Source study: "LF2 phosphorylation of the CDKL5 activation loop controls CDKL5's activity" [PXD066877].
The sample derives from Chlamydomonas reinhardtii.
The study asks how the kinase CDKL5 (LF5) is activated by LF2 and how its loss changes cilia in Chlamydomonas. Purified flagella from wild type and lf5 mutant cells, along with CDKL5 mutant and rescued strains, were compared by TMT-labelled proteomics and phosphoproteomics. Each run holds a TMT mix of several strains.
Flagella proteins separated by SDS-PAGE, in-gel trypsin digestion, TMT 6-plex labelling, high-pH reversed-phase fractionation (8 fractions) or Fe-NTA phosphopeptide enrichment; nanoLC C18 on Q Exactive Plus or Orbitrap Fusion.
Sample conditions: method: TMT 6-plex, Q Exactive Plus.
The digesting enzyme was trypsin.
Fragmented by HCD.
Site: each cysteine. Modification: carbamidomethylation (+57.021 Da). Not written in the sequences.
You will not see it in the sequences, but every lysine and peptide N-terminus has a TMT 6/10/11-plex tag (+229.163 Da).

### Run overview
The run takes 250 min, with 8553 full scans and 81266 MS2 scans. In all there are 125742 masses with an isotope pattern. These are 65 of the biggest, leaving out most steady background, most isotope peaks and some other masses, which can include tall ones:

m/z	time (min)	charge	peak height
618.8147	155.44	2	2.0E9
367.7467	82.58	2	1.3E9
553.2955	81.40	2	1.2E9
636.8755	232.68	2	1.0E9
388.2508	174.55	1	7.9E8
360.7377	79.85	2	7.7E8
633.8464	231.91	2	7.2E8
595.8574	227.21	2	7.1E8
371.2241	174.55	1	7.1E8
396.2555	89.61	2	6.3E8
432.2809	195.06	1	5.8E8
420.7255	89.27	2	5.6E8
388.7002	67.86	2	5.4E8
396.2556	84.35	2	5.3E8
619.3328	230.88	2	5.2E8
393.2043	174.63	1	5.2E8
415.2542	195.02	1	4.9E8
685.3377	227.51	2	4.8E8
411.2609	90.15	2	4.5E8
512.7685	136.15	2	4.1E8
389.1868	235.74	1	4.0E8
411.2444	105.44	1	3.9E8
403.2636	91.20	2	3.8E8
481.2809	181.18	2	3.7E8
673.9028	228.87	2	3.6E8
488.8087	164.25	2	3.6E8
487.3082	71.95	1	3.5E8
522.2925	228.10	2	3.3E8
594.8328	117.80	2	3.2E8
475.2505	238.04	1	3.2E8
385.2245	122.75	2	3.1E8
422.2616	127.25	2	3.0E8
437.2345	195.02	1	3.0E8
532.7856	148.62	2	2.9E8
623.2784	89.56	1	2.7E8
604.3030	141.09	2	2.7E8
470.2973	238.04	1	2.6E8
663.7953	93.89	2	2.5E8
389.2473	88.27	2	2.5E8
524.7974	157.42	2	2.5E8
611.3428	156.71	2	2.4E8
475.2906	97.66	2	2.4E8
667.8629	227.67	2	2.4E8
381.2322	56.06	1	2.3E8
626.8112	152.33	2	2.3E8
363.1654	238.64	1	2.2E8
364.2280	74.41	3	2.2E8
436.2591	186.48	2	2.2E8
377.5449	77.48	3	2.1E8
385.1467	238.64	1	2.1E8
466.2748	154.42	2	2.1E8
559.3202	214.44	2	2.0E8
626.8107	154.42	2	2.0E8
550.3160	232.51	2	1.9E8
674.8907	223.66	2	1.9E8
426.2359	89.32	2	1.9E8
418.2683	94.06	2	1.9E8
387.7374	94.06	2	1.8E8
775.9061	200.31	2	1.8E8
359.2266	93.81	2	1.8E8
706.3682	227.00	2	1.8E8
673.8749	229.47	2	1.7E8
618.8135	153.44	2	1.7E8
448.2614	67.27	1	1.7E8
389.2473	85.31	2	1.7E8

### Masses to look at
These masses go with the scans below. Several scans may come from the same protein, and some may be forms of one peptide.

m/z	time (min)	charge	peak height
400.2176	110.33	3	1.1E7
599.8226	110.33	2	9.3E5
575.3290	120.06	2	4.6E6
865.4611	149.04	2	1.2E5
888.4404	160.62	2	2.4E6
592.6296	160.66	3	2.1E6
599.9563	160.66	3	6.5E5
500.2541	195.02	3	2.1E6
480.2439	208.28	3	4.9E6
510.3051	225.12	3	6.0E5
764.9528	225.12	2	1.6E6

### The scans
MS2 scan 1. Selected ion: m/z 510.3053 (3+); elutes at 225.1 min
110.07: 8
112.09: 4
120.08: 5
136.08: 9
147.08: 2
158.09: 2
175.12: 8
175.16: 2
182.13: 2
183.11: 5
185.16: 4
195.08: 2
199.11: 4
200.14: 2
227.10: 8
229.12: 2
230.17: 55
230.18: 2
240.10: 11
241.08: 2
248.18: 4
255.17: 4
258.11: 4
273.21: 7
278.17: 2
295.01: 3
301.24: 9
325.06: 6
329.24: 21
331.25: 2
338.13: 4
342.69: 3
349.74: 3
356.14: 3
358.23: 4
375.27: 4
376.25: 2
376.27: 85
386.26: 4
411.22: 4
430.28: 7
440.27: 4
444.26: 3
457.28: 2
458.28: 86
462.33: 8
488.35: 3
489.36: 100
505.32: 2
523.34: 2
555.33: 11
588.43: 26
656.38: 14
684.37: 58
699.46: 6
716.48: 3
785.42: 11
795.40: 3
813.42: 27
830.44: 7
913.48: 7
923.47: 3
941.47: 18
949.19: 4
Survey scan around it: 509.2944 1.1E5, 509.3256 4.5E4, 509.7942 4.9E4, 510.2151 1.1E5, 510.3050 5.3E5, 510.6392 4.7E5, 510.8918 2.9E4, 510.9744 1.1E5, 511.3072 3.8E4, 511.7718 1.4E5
Peptide: VEPEEQVIK
Assignment confidence: firm
Could also be: -
Protein: Deleted in lung and esophageal cancer protein 1 Ig-like domain-containing protein (CHLRE_06g296850v5, A0A2K3DQM4)
Annotated peaks:
ion	m/z
y2	489.36
b2	458.28
y1	376.27
b4	684.37
intact tag	230.17
b5	813.42
y3	588.43
b1	329.24
b6	941.47
a4	656.38
b3	555.33
a5	785.42
EQ-H2O internal	240.10
a1	301.24
EP internal	227.10
a2	430.28
a6	913.48
y4-NH3	699.46
EP-CO internal	199.11
EQ internal	258.11
b2-H2O	440.27
EPE-H2O internal	338.13
EPE internal	356.14
b5-H2O	795.40
y4	716.48
b6-H2O	923.47

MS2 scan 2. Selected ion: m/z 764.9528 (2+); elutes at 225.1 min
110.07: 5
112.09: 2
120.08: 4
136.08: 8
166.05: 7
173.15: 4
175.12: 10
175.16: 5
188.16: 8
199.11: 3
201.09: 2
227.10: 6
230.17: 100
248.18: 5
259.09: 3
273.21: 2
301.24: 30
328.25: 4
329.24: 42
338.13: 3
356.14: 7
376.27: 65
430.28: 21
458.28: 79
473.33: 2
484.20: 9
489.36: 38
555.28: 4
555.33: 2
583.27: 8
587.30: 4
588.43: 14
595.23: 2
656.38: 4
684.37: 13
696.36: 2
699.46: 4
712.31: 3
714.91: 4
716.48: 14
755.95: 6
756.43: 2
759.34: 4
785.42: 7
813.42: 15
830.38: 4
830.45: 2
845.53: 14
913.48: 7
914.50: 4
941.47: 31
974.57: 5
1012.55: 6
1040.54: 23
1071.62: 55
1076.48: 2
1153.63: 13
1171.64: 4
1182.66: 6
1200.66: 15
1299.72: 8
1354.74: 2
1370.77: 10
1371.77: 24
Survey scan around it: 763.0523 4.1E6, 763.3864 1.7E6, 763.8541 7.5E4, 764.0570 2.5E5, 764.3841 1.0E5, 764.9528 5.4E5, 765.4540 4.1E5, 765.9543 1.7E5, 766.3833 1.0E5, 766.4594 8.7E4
Same neutral mass as scan 1, in a different charge state and at about the same time. Recurring here: scan 1's b3, b4, b5, b6, y1, y2, y3 and y4.
Peptide: VEPEEQVIK
Assignment confidence: firm
Could also be: -
Protein: Deleted in lung and esophageal cancer protein 1 Ig-like domain-containing protein (CHLRE_06g296850v5, A0A2K3DQM4)
Annotated peaks:
ion	m/z
intact tag	230.17
b2	458.28
y1	376.27
y7	1071.62
b1	329.24
y2	489.36
b6	941.47
a1	301.24
b7	1040.54
a2	430.28
b5	813.42
y8	1200.66
y4	716.48
y3	588.43
y5	845.53
b8	1153.63
b4	684.37
PEEQ internal	484.20
PEEQV internal	583.27
EPE internal	356.14
a6	913.48
a5	785.42
precursor-H2O^2+	755.95
a7	1012.55
EP internal	227.10
y8-H2O	1182.66
y6	974.57
y4-NH3	699.46
a4	656.38
EPE-H2O internal	338.13
EE internal	259.09
EP-CO internal	199.11
PEEQVI internal	696.36
precursor-NH3^2+	756.43
b3	555.33

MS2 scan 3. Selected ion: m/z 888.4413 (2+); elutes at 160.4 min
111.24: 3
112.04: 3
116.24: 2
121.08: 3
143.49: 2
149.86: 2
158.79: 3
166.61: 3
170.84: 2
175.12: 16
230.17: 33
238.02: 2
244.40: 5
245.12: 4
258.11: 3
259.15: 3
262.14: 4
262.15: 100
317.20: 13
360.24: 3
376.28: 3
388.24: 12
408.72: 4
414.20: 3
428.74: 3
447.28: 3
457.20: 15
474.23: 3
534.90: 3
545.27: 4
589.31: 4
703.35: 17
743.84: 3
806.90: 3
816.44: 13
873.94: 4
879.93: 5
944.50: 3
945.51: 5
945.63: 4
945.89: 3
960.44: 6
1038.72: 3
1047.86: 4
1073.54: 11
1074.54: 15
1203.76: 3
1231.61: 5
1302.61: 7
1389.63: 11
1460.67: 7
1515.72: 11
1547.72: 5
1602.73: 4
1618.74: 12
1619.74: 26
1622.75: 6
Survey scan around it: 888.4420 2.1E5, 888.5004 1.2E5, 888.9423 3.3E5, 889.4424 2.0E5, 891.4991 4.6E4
Peptide: SASGGNLAGEASAPDSR
Assignment confidence: firm
Could also be: -
Protein: Deleted in lung and esophageal cancer protein 1 Ig-like domain-containing protein (CHLRE_06g296850v5, A0A2K3DQM4)
Annotated peaks:
ion	m/z
y2	262.15
intact tag	230.17
y1	175.12
y4-NH3	457.20
b1	317.20
b7	816.44
b2	388.24
b10	1073.54
y10	960.44
b12	1231.61
precursor-NH3^2+	879.93
b5	589.31
y2-NH3	245.12
y5	545.27
y4	474.23
b9	944.50
a2	360.24
a3	447.28
AGE internal	258.11

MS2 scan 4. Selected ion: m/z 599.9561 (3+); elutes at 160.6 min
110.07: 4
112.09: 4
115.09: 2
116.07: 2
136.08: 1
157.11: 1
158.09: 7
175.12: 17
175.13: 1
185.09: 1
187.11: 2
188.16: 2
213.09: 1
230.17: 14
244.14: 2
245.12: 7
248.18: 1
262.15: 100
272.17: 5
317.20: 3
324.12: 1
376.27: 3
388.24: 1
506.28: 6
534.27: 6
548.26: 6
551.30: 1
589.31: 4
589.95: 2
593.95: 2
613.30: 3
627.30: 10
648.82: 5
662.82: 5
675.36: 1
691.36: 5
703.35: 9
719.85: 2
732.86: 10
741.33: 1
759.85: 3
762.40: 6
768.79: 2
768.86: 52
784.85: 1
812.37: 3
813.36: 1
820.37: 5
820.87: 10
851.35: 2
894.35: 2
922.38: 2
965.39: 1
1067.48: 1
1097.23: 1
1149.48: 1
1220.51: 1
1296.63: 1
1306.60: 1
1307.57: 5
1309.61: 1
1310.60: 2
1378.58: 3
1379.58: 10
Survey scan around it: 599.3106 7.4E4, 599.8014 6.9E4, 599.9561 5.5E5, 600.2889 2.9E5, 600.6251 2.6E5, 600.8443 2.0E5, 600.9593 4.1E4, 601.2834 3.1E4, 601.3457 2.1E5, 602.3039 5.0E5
Peptide: SASGGNLAGEASAPDSR with a sodium ion in place of a proton (+21.982 Da) (unlocalised)
Assignment confidence: tentative
Could also be: -
Protein: Deleted in lung and esophageal cancer protein 1 Ig-like domain-containing protein (CHLRE_06g296850v5, A0A2K3DQM4), if the peptide is right
Annotated peaks:
ion	m/z
y2	262.15
y1	175.12
intact tag	230.17
b6	703.35
y1-NH3	158.09
y2-NH3	245.12
imm R-NH3	112.09
b5	589.31
b1	317.20
y2-H2O	244.14
y9-NH3	894.35
precursor-H2O^3+	593.95
y1-H2O	157.11
y10-NH3	965.39
PD-CO internal	185.09
b2	388.24
y16^2+	741.33
a6	675.36
PD internal	213.09

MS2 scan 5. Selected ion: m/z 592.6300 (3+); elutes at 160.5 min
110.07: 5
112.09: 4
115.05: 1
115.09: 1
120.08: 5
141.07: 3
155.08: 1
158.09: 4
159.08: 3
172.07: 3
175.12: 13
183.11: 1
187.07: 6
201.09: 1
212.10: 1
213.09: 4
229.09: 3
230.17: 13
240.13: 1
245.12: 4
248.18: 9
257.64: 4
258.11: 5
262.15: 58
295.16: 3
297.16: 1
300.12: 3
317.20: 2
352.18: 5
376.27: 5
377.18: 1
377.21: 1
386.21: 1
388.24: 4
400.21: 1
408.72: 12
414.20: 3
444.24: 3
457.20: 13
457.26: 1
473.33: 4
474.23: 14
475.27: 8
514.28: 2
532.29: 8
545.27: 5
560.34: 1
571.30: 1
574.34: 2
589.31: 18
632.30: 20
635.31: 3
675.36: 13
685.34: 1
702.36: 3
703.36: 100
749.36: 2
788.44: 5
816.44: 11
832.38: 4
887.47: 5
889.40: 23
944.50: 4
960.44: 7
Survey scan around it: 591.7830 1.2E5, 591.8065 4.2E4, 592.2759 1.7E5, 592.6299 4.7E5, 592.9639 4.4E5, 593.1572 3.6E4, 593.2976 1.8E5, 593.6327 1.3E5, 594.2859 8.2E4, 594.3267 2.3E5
Same neutral mass as scan 3, at another charge and at about the same time. The peaks in common include that scan's b5, b7, b9, y1, y2, y4, y5 and y10.
Peptide: SASGGNLAGEASAPDSR
Assignment confidence: firm
Could also be: -
Protein: Deleted in lung and esophageal cancer protein 1 Ig-like domain-containing protein (CHLRE_06g296850v5, A0A2K3DQM4)
Annotated peaks:
ion	m/z
b6	703.36
y2	262.15
y9	889.40
y6	632.30
b5	589.31
y4	474.23
intact tag	230.17
a6	675.36
y4-NH3	457.20
y1	175.12
b7	816.44
b4	532.29
b3	475.27
y10	960.44
GE internal	187.07
b8	887.47
a7	788.44
y5	545.27
AGE internal	258.11
y1-NH3	158.09
b2	388.24
PD internal	213.09
y8	832.38
b9	944.50
y2-NH3	245.12
imm R-NH3	112.09
AS internal	159.08
AS-H2O internal	141.07
GGN internal	229.09
GN internal	172.07
PDS internal	300.12
b1	317.20
b4-H2O	514.28
GG internal	115.05
EA internal	201.09
b5-H2O	571.30
y3	377.18
b3-H2O	457.26

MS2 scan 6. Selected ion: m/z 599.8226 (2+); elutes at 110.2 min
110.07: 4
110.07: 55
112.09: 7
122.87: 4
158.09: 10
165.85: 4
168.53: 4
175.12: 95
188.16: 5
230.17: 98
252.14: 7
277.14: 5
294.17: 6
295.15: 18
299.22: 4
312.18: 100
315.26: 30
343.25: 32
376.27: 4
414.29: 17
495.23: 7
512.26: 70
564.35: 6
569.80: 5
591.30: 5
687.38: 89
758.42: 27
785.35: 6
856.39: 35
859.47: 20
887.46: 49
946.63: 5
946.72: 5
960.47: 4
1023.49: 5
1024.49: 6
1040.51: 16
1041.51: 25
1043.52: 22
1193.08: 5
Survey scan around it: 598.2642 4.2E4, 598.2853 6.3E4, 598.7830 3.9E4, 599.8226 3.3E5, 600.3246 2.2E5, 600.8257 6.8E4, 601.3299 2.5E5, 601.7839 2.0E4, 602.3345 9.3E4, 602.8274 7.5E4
Peptide: LAGTDAEHR
Assignment confidence: firm
Could also be: -
Protein: Deleted in lung and esophageal cancer protein 1 Ig-like domain-containing protein (CHLRE_06g296850v5, A0A2K3DQM4)
Annotated peaks:
ion	m/z
y2	312.18
intact tag	230.17
y1	175.12
b5	687.38
y4	512.26
imm H	110.07
b7	887.46
y8	856.39
b1	343.25
a1	315.26
b6	758.42
a7	859.47
y2-NH3	295.15
b2	414.29
y1-NH3	158.09
imm R-NH3	112.09
y4-NH3	495.23
y7	785.35
y2-H2O	294.17
precursor-NH3^2+	591.30

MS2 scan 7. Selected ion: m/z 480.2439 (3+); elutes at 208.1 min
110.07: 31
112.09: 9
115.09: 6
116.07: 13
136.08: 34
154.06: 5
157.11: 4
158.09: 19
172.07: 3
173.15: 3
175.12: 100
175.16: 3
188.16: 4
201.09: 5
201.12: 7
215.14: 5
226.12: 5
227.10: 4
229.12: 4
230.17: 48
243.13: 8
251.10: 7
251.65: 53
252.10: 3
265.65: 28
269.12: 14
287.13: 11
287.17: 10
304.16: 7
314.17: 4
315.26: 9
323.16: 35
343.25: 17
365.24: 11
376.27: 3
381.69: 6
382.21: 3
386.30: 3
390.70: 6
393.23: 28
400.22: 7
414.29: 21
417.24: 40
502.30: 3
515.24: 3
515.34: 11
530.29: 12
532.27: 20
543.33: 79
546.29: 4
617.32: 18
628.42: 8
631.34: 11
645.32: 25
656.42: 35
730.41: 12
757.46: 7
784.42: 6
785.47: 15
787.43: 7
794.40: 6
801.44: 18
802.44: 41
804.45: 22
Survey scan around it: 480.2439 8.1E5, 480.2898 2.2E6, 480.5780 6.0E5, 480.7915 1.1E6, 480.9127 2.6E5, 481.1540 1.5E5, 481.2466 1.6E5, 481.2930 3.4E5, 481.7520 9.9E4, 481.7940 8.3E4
Peptide: YHDYVDLER
Assignment confidence: firm
Could also be: -
Protein: Deleted in lung and esophageal cancer protein 1 Ig-like domain-containing protein (CHLRE_06g296850v5, A0A2K3DQM4)
Annotated peaks:
ion	m/z
y1	175.12
intact tag	230.17
y3	417.24
b3^2+	323.16
imm Y	136.08
imm H	110.07
b1	393.23
b2^2+	265.65
b3	645.32
y4	532.27
y1-NH3	158.09
a3	617.32
b2	530.29
y5	631.34
y2-NH3	287.13
a1	365.24
imm R-NH3	112.09
LE internal	243.13
DL-CO internal	201.12
y3-NH3	400.22
y2	304.16
y6	794.40
LE-CO internal	215.14
y1-H2O	157.11
DL internal	229.12
a2	502.30
y4-NH3	515.24

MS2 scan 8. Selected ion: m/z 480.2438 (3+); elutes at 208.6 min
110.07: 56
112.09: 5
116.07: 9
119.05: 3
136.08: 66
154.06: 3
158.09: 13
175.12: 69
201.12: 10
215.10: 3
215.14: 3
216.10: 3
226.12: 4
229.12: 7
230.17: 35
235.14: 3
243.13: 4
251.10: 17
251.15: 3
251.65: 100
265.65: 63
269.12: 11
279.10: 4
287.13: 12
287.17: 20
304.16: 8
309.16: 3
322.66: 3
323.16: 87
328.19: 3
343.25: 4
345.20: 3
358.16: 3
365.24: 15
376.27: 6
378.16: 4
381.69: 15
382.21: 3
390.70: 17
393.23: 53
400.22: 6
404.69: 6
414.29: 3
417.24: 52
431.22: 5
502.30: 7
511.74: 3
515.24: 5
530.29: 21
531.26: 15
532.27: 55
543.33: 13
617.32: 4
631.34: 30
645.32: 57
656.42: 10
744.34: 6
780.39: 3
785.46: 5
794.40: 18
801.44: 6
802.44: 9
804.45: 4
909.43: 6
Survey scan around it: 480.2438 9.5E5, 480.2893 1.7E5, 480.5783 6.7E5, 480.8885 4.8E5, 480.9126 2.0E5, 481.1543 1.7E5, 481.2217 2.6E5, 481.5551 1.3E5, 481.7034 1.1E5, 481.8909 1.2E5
The same precursor as scan 7. The peaks in common include scan 7's b3, b3^2+, y1, y2, y3, y4, y5 and y6.
Peptide: YHDYVDLER
Assignment confidence: firm
Could also be: -
Protein: Deleted in lung and esophageal cancer protein 1 Ig-like domain-containing protein (CHLRE_06g296850v5, A0A2K3DQM4)
Annotated peaks:
ion	m/z
b3^2+	323.16
y1	175.12
imm Y	136.08
b2^2+	265.65
b3	645.32
imm H	110.07
y4	532.27
b1	393.23
y3	417.24
intact tag	230.17
y5	631.34
b2	530.29
y6	794.40
DY-CO internal	251.10
a1	365.24
y1-NH3	158.09
y2-NH3	287.13
DL-CO internal	201.12
y2	304.16
a2	502.30
DL internal	229.12
y7	909.43
y3-NH3	400.22
b4^2+	404.69
y4-NH3	515.24
imm R-NH3	112.09
DYV internal	378.16
LE internal	243.13
a3	617.32
DY internal	279.10
LE-CO internal	215.14
VD internal	215.10
VDL internal	328.19
DLE internal	358.16
b6^2+	511.74

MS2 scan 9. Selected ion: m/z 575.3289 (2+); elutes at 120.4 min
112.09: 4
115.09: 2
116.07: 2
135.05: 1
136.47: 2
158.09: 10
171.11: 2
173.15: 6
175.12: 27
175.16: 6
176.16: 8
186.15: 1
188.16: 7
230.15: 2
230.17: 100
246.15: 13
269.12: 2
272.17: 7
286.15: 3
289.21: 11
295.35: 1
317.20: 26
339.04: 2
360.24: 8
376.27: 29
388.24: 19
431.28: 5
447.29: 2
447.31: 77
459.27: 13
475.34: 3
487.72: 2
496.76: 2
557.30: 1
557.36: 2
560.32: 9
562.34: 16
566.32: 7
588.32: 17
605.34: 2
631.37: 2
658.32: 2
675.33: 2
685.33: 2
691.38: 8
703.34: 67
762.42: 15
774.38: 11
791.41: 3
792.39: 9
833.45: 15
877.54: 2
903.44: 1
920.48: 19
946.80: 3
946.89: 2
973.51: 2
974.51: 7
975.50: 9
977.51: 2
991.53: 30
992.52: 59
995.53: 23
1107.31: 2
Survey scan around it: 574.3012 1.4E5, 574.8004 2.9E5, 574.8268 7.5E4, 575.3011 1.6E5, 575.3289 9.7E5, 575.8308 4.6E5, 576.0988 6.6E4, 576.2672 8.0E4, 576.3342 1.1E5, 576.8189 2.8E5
Peptide: SAAEDAK
Assignment confidence: firm
Could also be: -
Protein: Deleted in lung and esophageal cancer protein 1 Ig-like domain-containing protein (CHLRE_06g296850v5, A0A2K3DQM4)
Annotated peaks:
ion	m/z
intact tag	230.17
y2	447.31
b5	703.34
y1	376.27
b1	317.20
b2	388.24
b4	588.32
y3	562.34
y5	762.42
y6	833.45
b3	459.27
a1	289.21
b6	774.38
a4	560.32
y4	691.38
a2	360.24
precursor-H2O^2+	566.32
a3	431.28
b5-H2O	685.33

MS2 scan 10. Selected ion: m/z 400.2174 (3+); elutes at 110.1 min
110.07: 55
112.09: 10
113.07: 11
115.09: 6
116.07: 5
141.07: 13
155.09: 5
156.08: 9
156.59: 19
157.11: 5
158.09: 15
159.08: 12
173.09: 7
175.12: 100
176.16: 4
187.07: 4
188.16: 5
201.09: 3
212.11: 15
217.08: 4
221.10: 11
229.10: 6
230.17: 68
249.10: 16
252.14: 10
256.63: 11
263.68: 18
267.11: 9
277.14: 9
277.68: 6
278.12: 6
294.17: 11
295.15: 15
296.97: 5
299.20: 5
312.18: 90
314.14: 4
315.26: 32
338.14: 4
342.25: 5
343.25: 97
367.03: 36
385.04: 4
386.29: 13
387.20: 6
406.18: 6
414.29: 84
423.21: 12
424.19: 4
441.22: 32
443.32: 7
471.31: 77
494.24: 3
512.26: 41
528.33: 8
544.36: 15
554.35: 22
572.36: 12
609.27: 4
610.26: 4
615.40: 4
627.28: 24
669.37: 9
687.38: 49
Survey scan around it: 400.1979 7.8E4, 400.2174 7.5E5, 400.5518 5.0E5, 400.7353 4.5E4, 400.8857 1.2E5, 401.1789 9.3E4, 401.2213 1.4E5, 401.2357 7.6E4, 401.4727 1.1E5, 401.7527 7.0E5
The same neutral mass as scan 6, at another charge and at about the same time. Recurring here: that scan's b1, b2, b5, y1, y2 and y4.
Peptide: LAGTDAEHR
Assignment confidence: firm
Could also be: -
Protein: Deleted in lung and esophageal cancer protein 1 Ig-like domain-containing protein (CHLRE_06g296850v5, A0A2K3DQM4)
Annotated peaks:
ion	m/z
y1	175.12
b1	343.25
y2	312.18
b2	414.29
b3	471.31
intact tag	230.17
imm H	110.07
b5	687.38
y4	512.26
y3	441.22
a1	315.26
y5	627.28
b4-H2O	554.35
y2^2+	156.59
EH-H2O internal	249.10
y1-NH3	158.09
y3-H2O^2+	212.11
a4	544.36
y2-NH3	295.15
GT-H2O internal	141.07
a2	386.29
b4	572.36
GT internal	159.08
y3-H2O	423.21
y2-H2O	294.17
y4^2+	256.63
imm R-NH3	112.09
b5-H2O	669.37
EH internal	267.11
AE-CO internal	173.09
a3	443.32
y1-H2O	157.11
DA internal	187.07
y3-NH3	424.19
TD internal	217.08
y5^2+	314.14
y5-NH3	610.26
y5-H2O	609.27
AEH internal	338.14
AE internal	201.09
y4-H2O	494.24

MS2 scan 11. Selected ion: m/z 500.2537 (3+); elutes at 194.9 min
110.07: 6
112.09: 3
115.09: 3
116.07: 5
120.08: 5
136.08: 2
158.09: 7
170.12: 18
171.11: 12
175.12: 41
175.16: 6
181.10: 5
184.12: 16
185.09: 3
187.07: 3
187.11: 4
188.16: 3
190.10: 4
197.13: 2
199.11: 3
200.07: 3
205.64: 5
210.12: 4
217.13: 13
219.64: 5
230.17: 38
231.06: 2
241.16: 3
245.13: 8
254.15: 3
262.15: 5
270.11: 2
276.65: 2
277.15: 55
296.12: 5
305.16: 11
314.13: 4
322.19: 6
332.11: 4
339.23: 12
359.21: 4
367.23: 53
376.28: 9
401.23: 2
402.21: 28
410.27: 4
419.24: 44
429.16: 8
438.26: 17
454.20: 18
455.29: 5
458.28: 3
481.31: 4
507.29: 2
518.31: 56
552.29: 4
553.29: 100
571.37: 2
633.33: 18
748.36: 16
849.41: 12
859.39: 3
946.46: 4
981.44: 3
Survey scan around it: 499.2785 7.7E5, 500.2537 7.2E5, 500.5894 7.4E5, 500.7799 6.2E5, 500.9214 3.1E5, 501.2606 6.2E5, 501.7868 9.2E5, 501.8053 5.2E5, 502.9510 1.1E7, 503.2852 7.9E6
Peptide: HADPTDDVPFR
Assignment confidence: firm
Could also be: -
Protein: Deleted in lung and esophageal cancer protein 1 Ig-like domain-containing protein (CHLRE_06g296850v5, A0A2K3DQM4)
Annotated peaks:
ion	m/z
b3	553.29
y4	518.31
b3^2+	277.15
b1	367.23
y3	419.24
y1	175.12
intact tag	230.17
y3-NH3	402.21
y5	633.33
b2	438.26
b1^2+	184.12
y6	748.36
PF-CO internal	217.13
y7	849.41
a1	339.23
PT-CO internal	171.11
y2-NH3	305.16
PF internal	245.13
DPTD internal	429.16
y1-NH3	158.09
imm H	110.07
y2	322.19
imm F	120.08
PT-H2O internal	181.10
DPT-H2O internal	296.12
b2^2+	219.64
DPT internal	314.13
y8	946.46
TDD internal	332.11
a2	410.27
y3^2+	210.12
PT internal	199.11
b7	981.44
imm R-NH3	112.09
AD internal	187.07
VP internal	197.13
y3-H2O	401.23
DD internal	231.06

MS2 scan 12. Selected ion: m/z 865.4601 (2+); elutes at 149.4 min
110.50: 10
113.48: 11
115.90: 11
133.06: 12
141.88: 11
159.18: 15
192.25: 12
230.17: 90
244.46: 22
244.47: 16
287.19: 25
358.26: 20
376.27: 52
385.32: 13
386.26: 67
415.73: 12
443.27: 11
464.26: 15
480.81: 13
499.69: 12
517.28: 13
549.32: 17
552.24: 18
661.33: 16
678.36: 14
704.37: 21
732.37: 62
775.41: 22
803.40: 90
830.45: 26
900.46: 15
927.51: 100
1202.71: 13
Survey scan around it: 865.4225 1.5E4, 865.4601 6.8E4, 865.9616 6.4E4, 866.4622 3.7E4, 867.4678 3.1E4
Peptide: GTESGAAPPGGGADK
Assignment confidence: good
Could also be: -
Protein: Deleted in lung and esophageal cancer protein 1 Ig-like domain-containing protein (CHLRE_06g296850v5, A0A2K3DQM4)
Annotated peaks:
ion	m/z
y8	927.51
b7	803.40
intact tag	230.17
b6	732.37
y1	376.27
y7	830.45
b1	287.19
a7	775.41
a6	704.37
y1-H2O	358.26
b5	661.33
y8^2+	464.26
b8	900.46
b3	517.28
y7^2+	415.73

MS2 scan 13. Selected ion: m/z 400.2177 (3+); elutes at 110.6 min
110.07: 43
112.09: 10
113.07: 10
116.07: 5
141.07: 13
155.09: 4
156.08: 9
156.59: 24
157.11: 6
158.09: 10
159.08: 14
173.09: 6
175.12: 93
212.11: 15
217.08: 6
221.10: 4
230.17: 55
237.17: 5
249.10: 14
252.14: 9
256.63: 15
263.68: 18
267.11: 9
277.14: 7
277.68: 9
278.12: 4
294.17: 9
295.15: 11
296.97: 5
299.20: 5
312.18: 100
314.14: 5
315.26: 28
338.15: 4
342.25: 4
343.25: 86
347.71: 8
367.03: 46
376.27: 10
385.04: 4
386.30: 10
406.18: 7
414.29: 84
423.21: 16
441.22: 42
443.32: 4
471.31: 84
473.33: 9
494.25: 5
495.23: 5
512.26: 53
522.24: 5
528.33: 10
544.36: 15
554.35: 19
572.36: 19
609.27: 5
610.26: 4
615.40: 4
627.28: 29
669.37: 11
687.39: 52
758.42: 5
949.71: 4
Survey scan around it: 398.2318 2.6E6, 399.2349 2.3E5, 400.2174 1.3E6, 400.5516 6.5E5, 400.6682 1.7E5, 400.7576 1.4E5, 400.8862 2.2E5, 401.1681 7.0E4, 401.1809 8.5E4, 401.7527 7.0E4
The same neutral mass as scan 6, in a different charge state and at about the same time. The peaks in common include that scan's b1, b2, b5, b6, y1, y2 and y4.
Peptide: LAGTDAEHR
Assignment confidence: firm
Could also be: -
Protein: Deleted in lung and esophageal cancer protein 1 Ig-like domain-containing protein (CHLRE_06g296850v5, A0A2K3DQM4)
Annotated peaks:
ion	m/z
y2	312.18
y1	175.12
b1	343.25
b3	471.31
b2	414.29
intact tag	230.17
y4	512.26
b5	687.39
imm H	110.07
y3	441.22
y5	627.28
a1	315.26
y2^2+	156.59
b4-H2O	554.35
b4	572.36
y3-H2O	423.21
y4^2+	256.63
a4	544.36
y3-H2O^2+	212.11
GT internal	159.08
EH-H2O internal	249.10
GT-H2O internal	141.07
y2-NH3	295.15
b5-H2O	669.37
a2	386.30
y1-NH3	158.09
imm R-NH3	112.09
y2-H2O	294.17
EH internal	267.11
y1-H2O	157.11
TD internal	217.08
y5^2+	314.14
b6	758.42
y4-NH3	495.23
y4-H2O	494.25
y5-H2O	609.27
a3	443.32
y5-NH3	610.26
AEH internal	338.15

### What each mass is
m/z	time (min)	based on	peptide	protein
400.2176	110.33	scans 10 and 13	LAGTDAEHR	Deleted in lung and esophageal cancer protein 1 Ig-like domain-containing protein (A0A2K3DQM4)
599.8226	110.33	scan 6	LAGTDAEHR	Deleted in lung and esophageal cancer protein 1 Ig-like domain-containing protein (A0A2K3DQM4)
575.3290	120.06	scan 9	SAAEDAK	Deleted in lung and esophageal cancer protein 1 Ig-like domain-containing protein (A0A2K3DQM4)
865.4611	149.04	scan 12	GTESGAAPPGGGADK	Deleted in lung and esophageal cancer protein 1 Ig-like domain-containing protein (A0A2K3DQM4)
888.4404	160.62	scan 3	SASGGNLAGEASAPDSR	Deleted in lung and esophageal cancer protein 1 Ig-like domain-containing protein (A0A2K3DQM4)
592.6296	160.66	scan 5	SASGGNLAGEASAPDSR	Deleted in lung and esophageal cancer protein 1 Ig-like domain-containing protein (A0A2K3DQM4)
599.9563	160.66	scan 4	SASGGNLAGEASAPDSR with a sodium ion in place of a proton (+21.982 Da); the site is not settled (only a guess)	Deleted in lung and esophageal cancer protein 1 Ig-like domain-containing protein (A0A2K3DQM4), if the peptide is right
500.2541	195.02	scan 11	HADPTDDVPFR	Deleted in lung and esophageal cancer protein 1 Ig-like domain-containing protein (A0A2K3DQM4)
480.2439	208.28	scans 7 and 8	YHDYVDLER	Deleted in lung and esophageal cancer protein 1 Ig-like domain-containing protein (A0A2K3DQM4)
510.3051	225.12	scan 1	VEPEEQVIK	Deleted in lung and esophageal cancer protein 1 Ig-like domain-containing protein (A0A2K3DQM4)
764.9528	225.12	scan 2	VEPEEQVIK	Deleted in lung and esophageal cancer protein 1 Ig-like domain-containing protein (A0A2K3DQM4)

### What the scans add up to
- Scans 1, 2, 3, 5, 6, 7, 8, 9, 10, 11, 12 and 13: 7 peptides of Deleted in lung and esophageal cancer protein 1 Ig-like domain-containing protein (CHLRE_06g296850v5, A0A2K3DQM4). These scans cover residues 75-81, 1444-1458, 1500-1508, 1651-1659, 1715-1734 and 2070-2086 of its 2215 residues. Scan 4 may belong here too.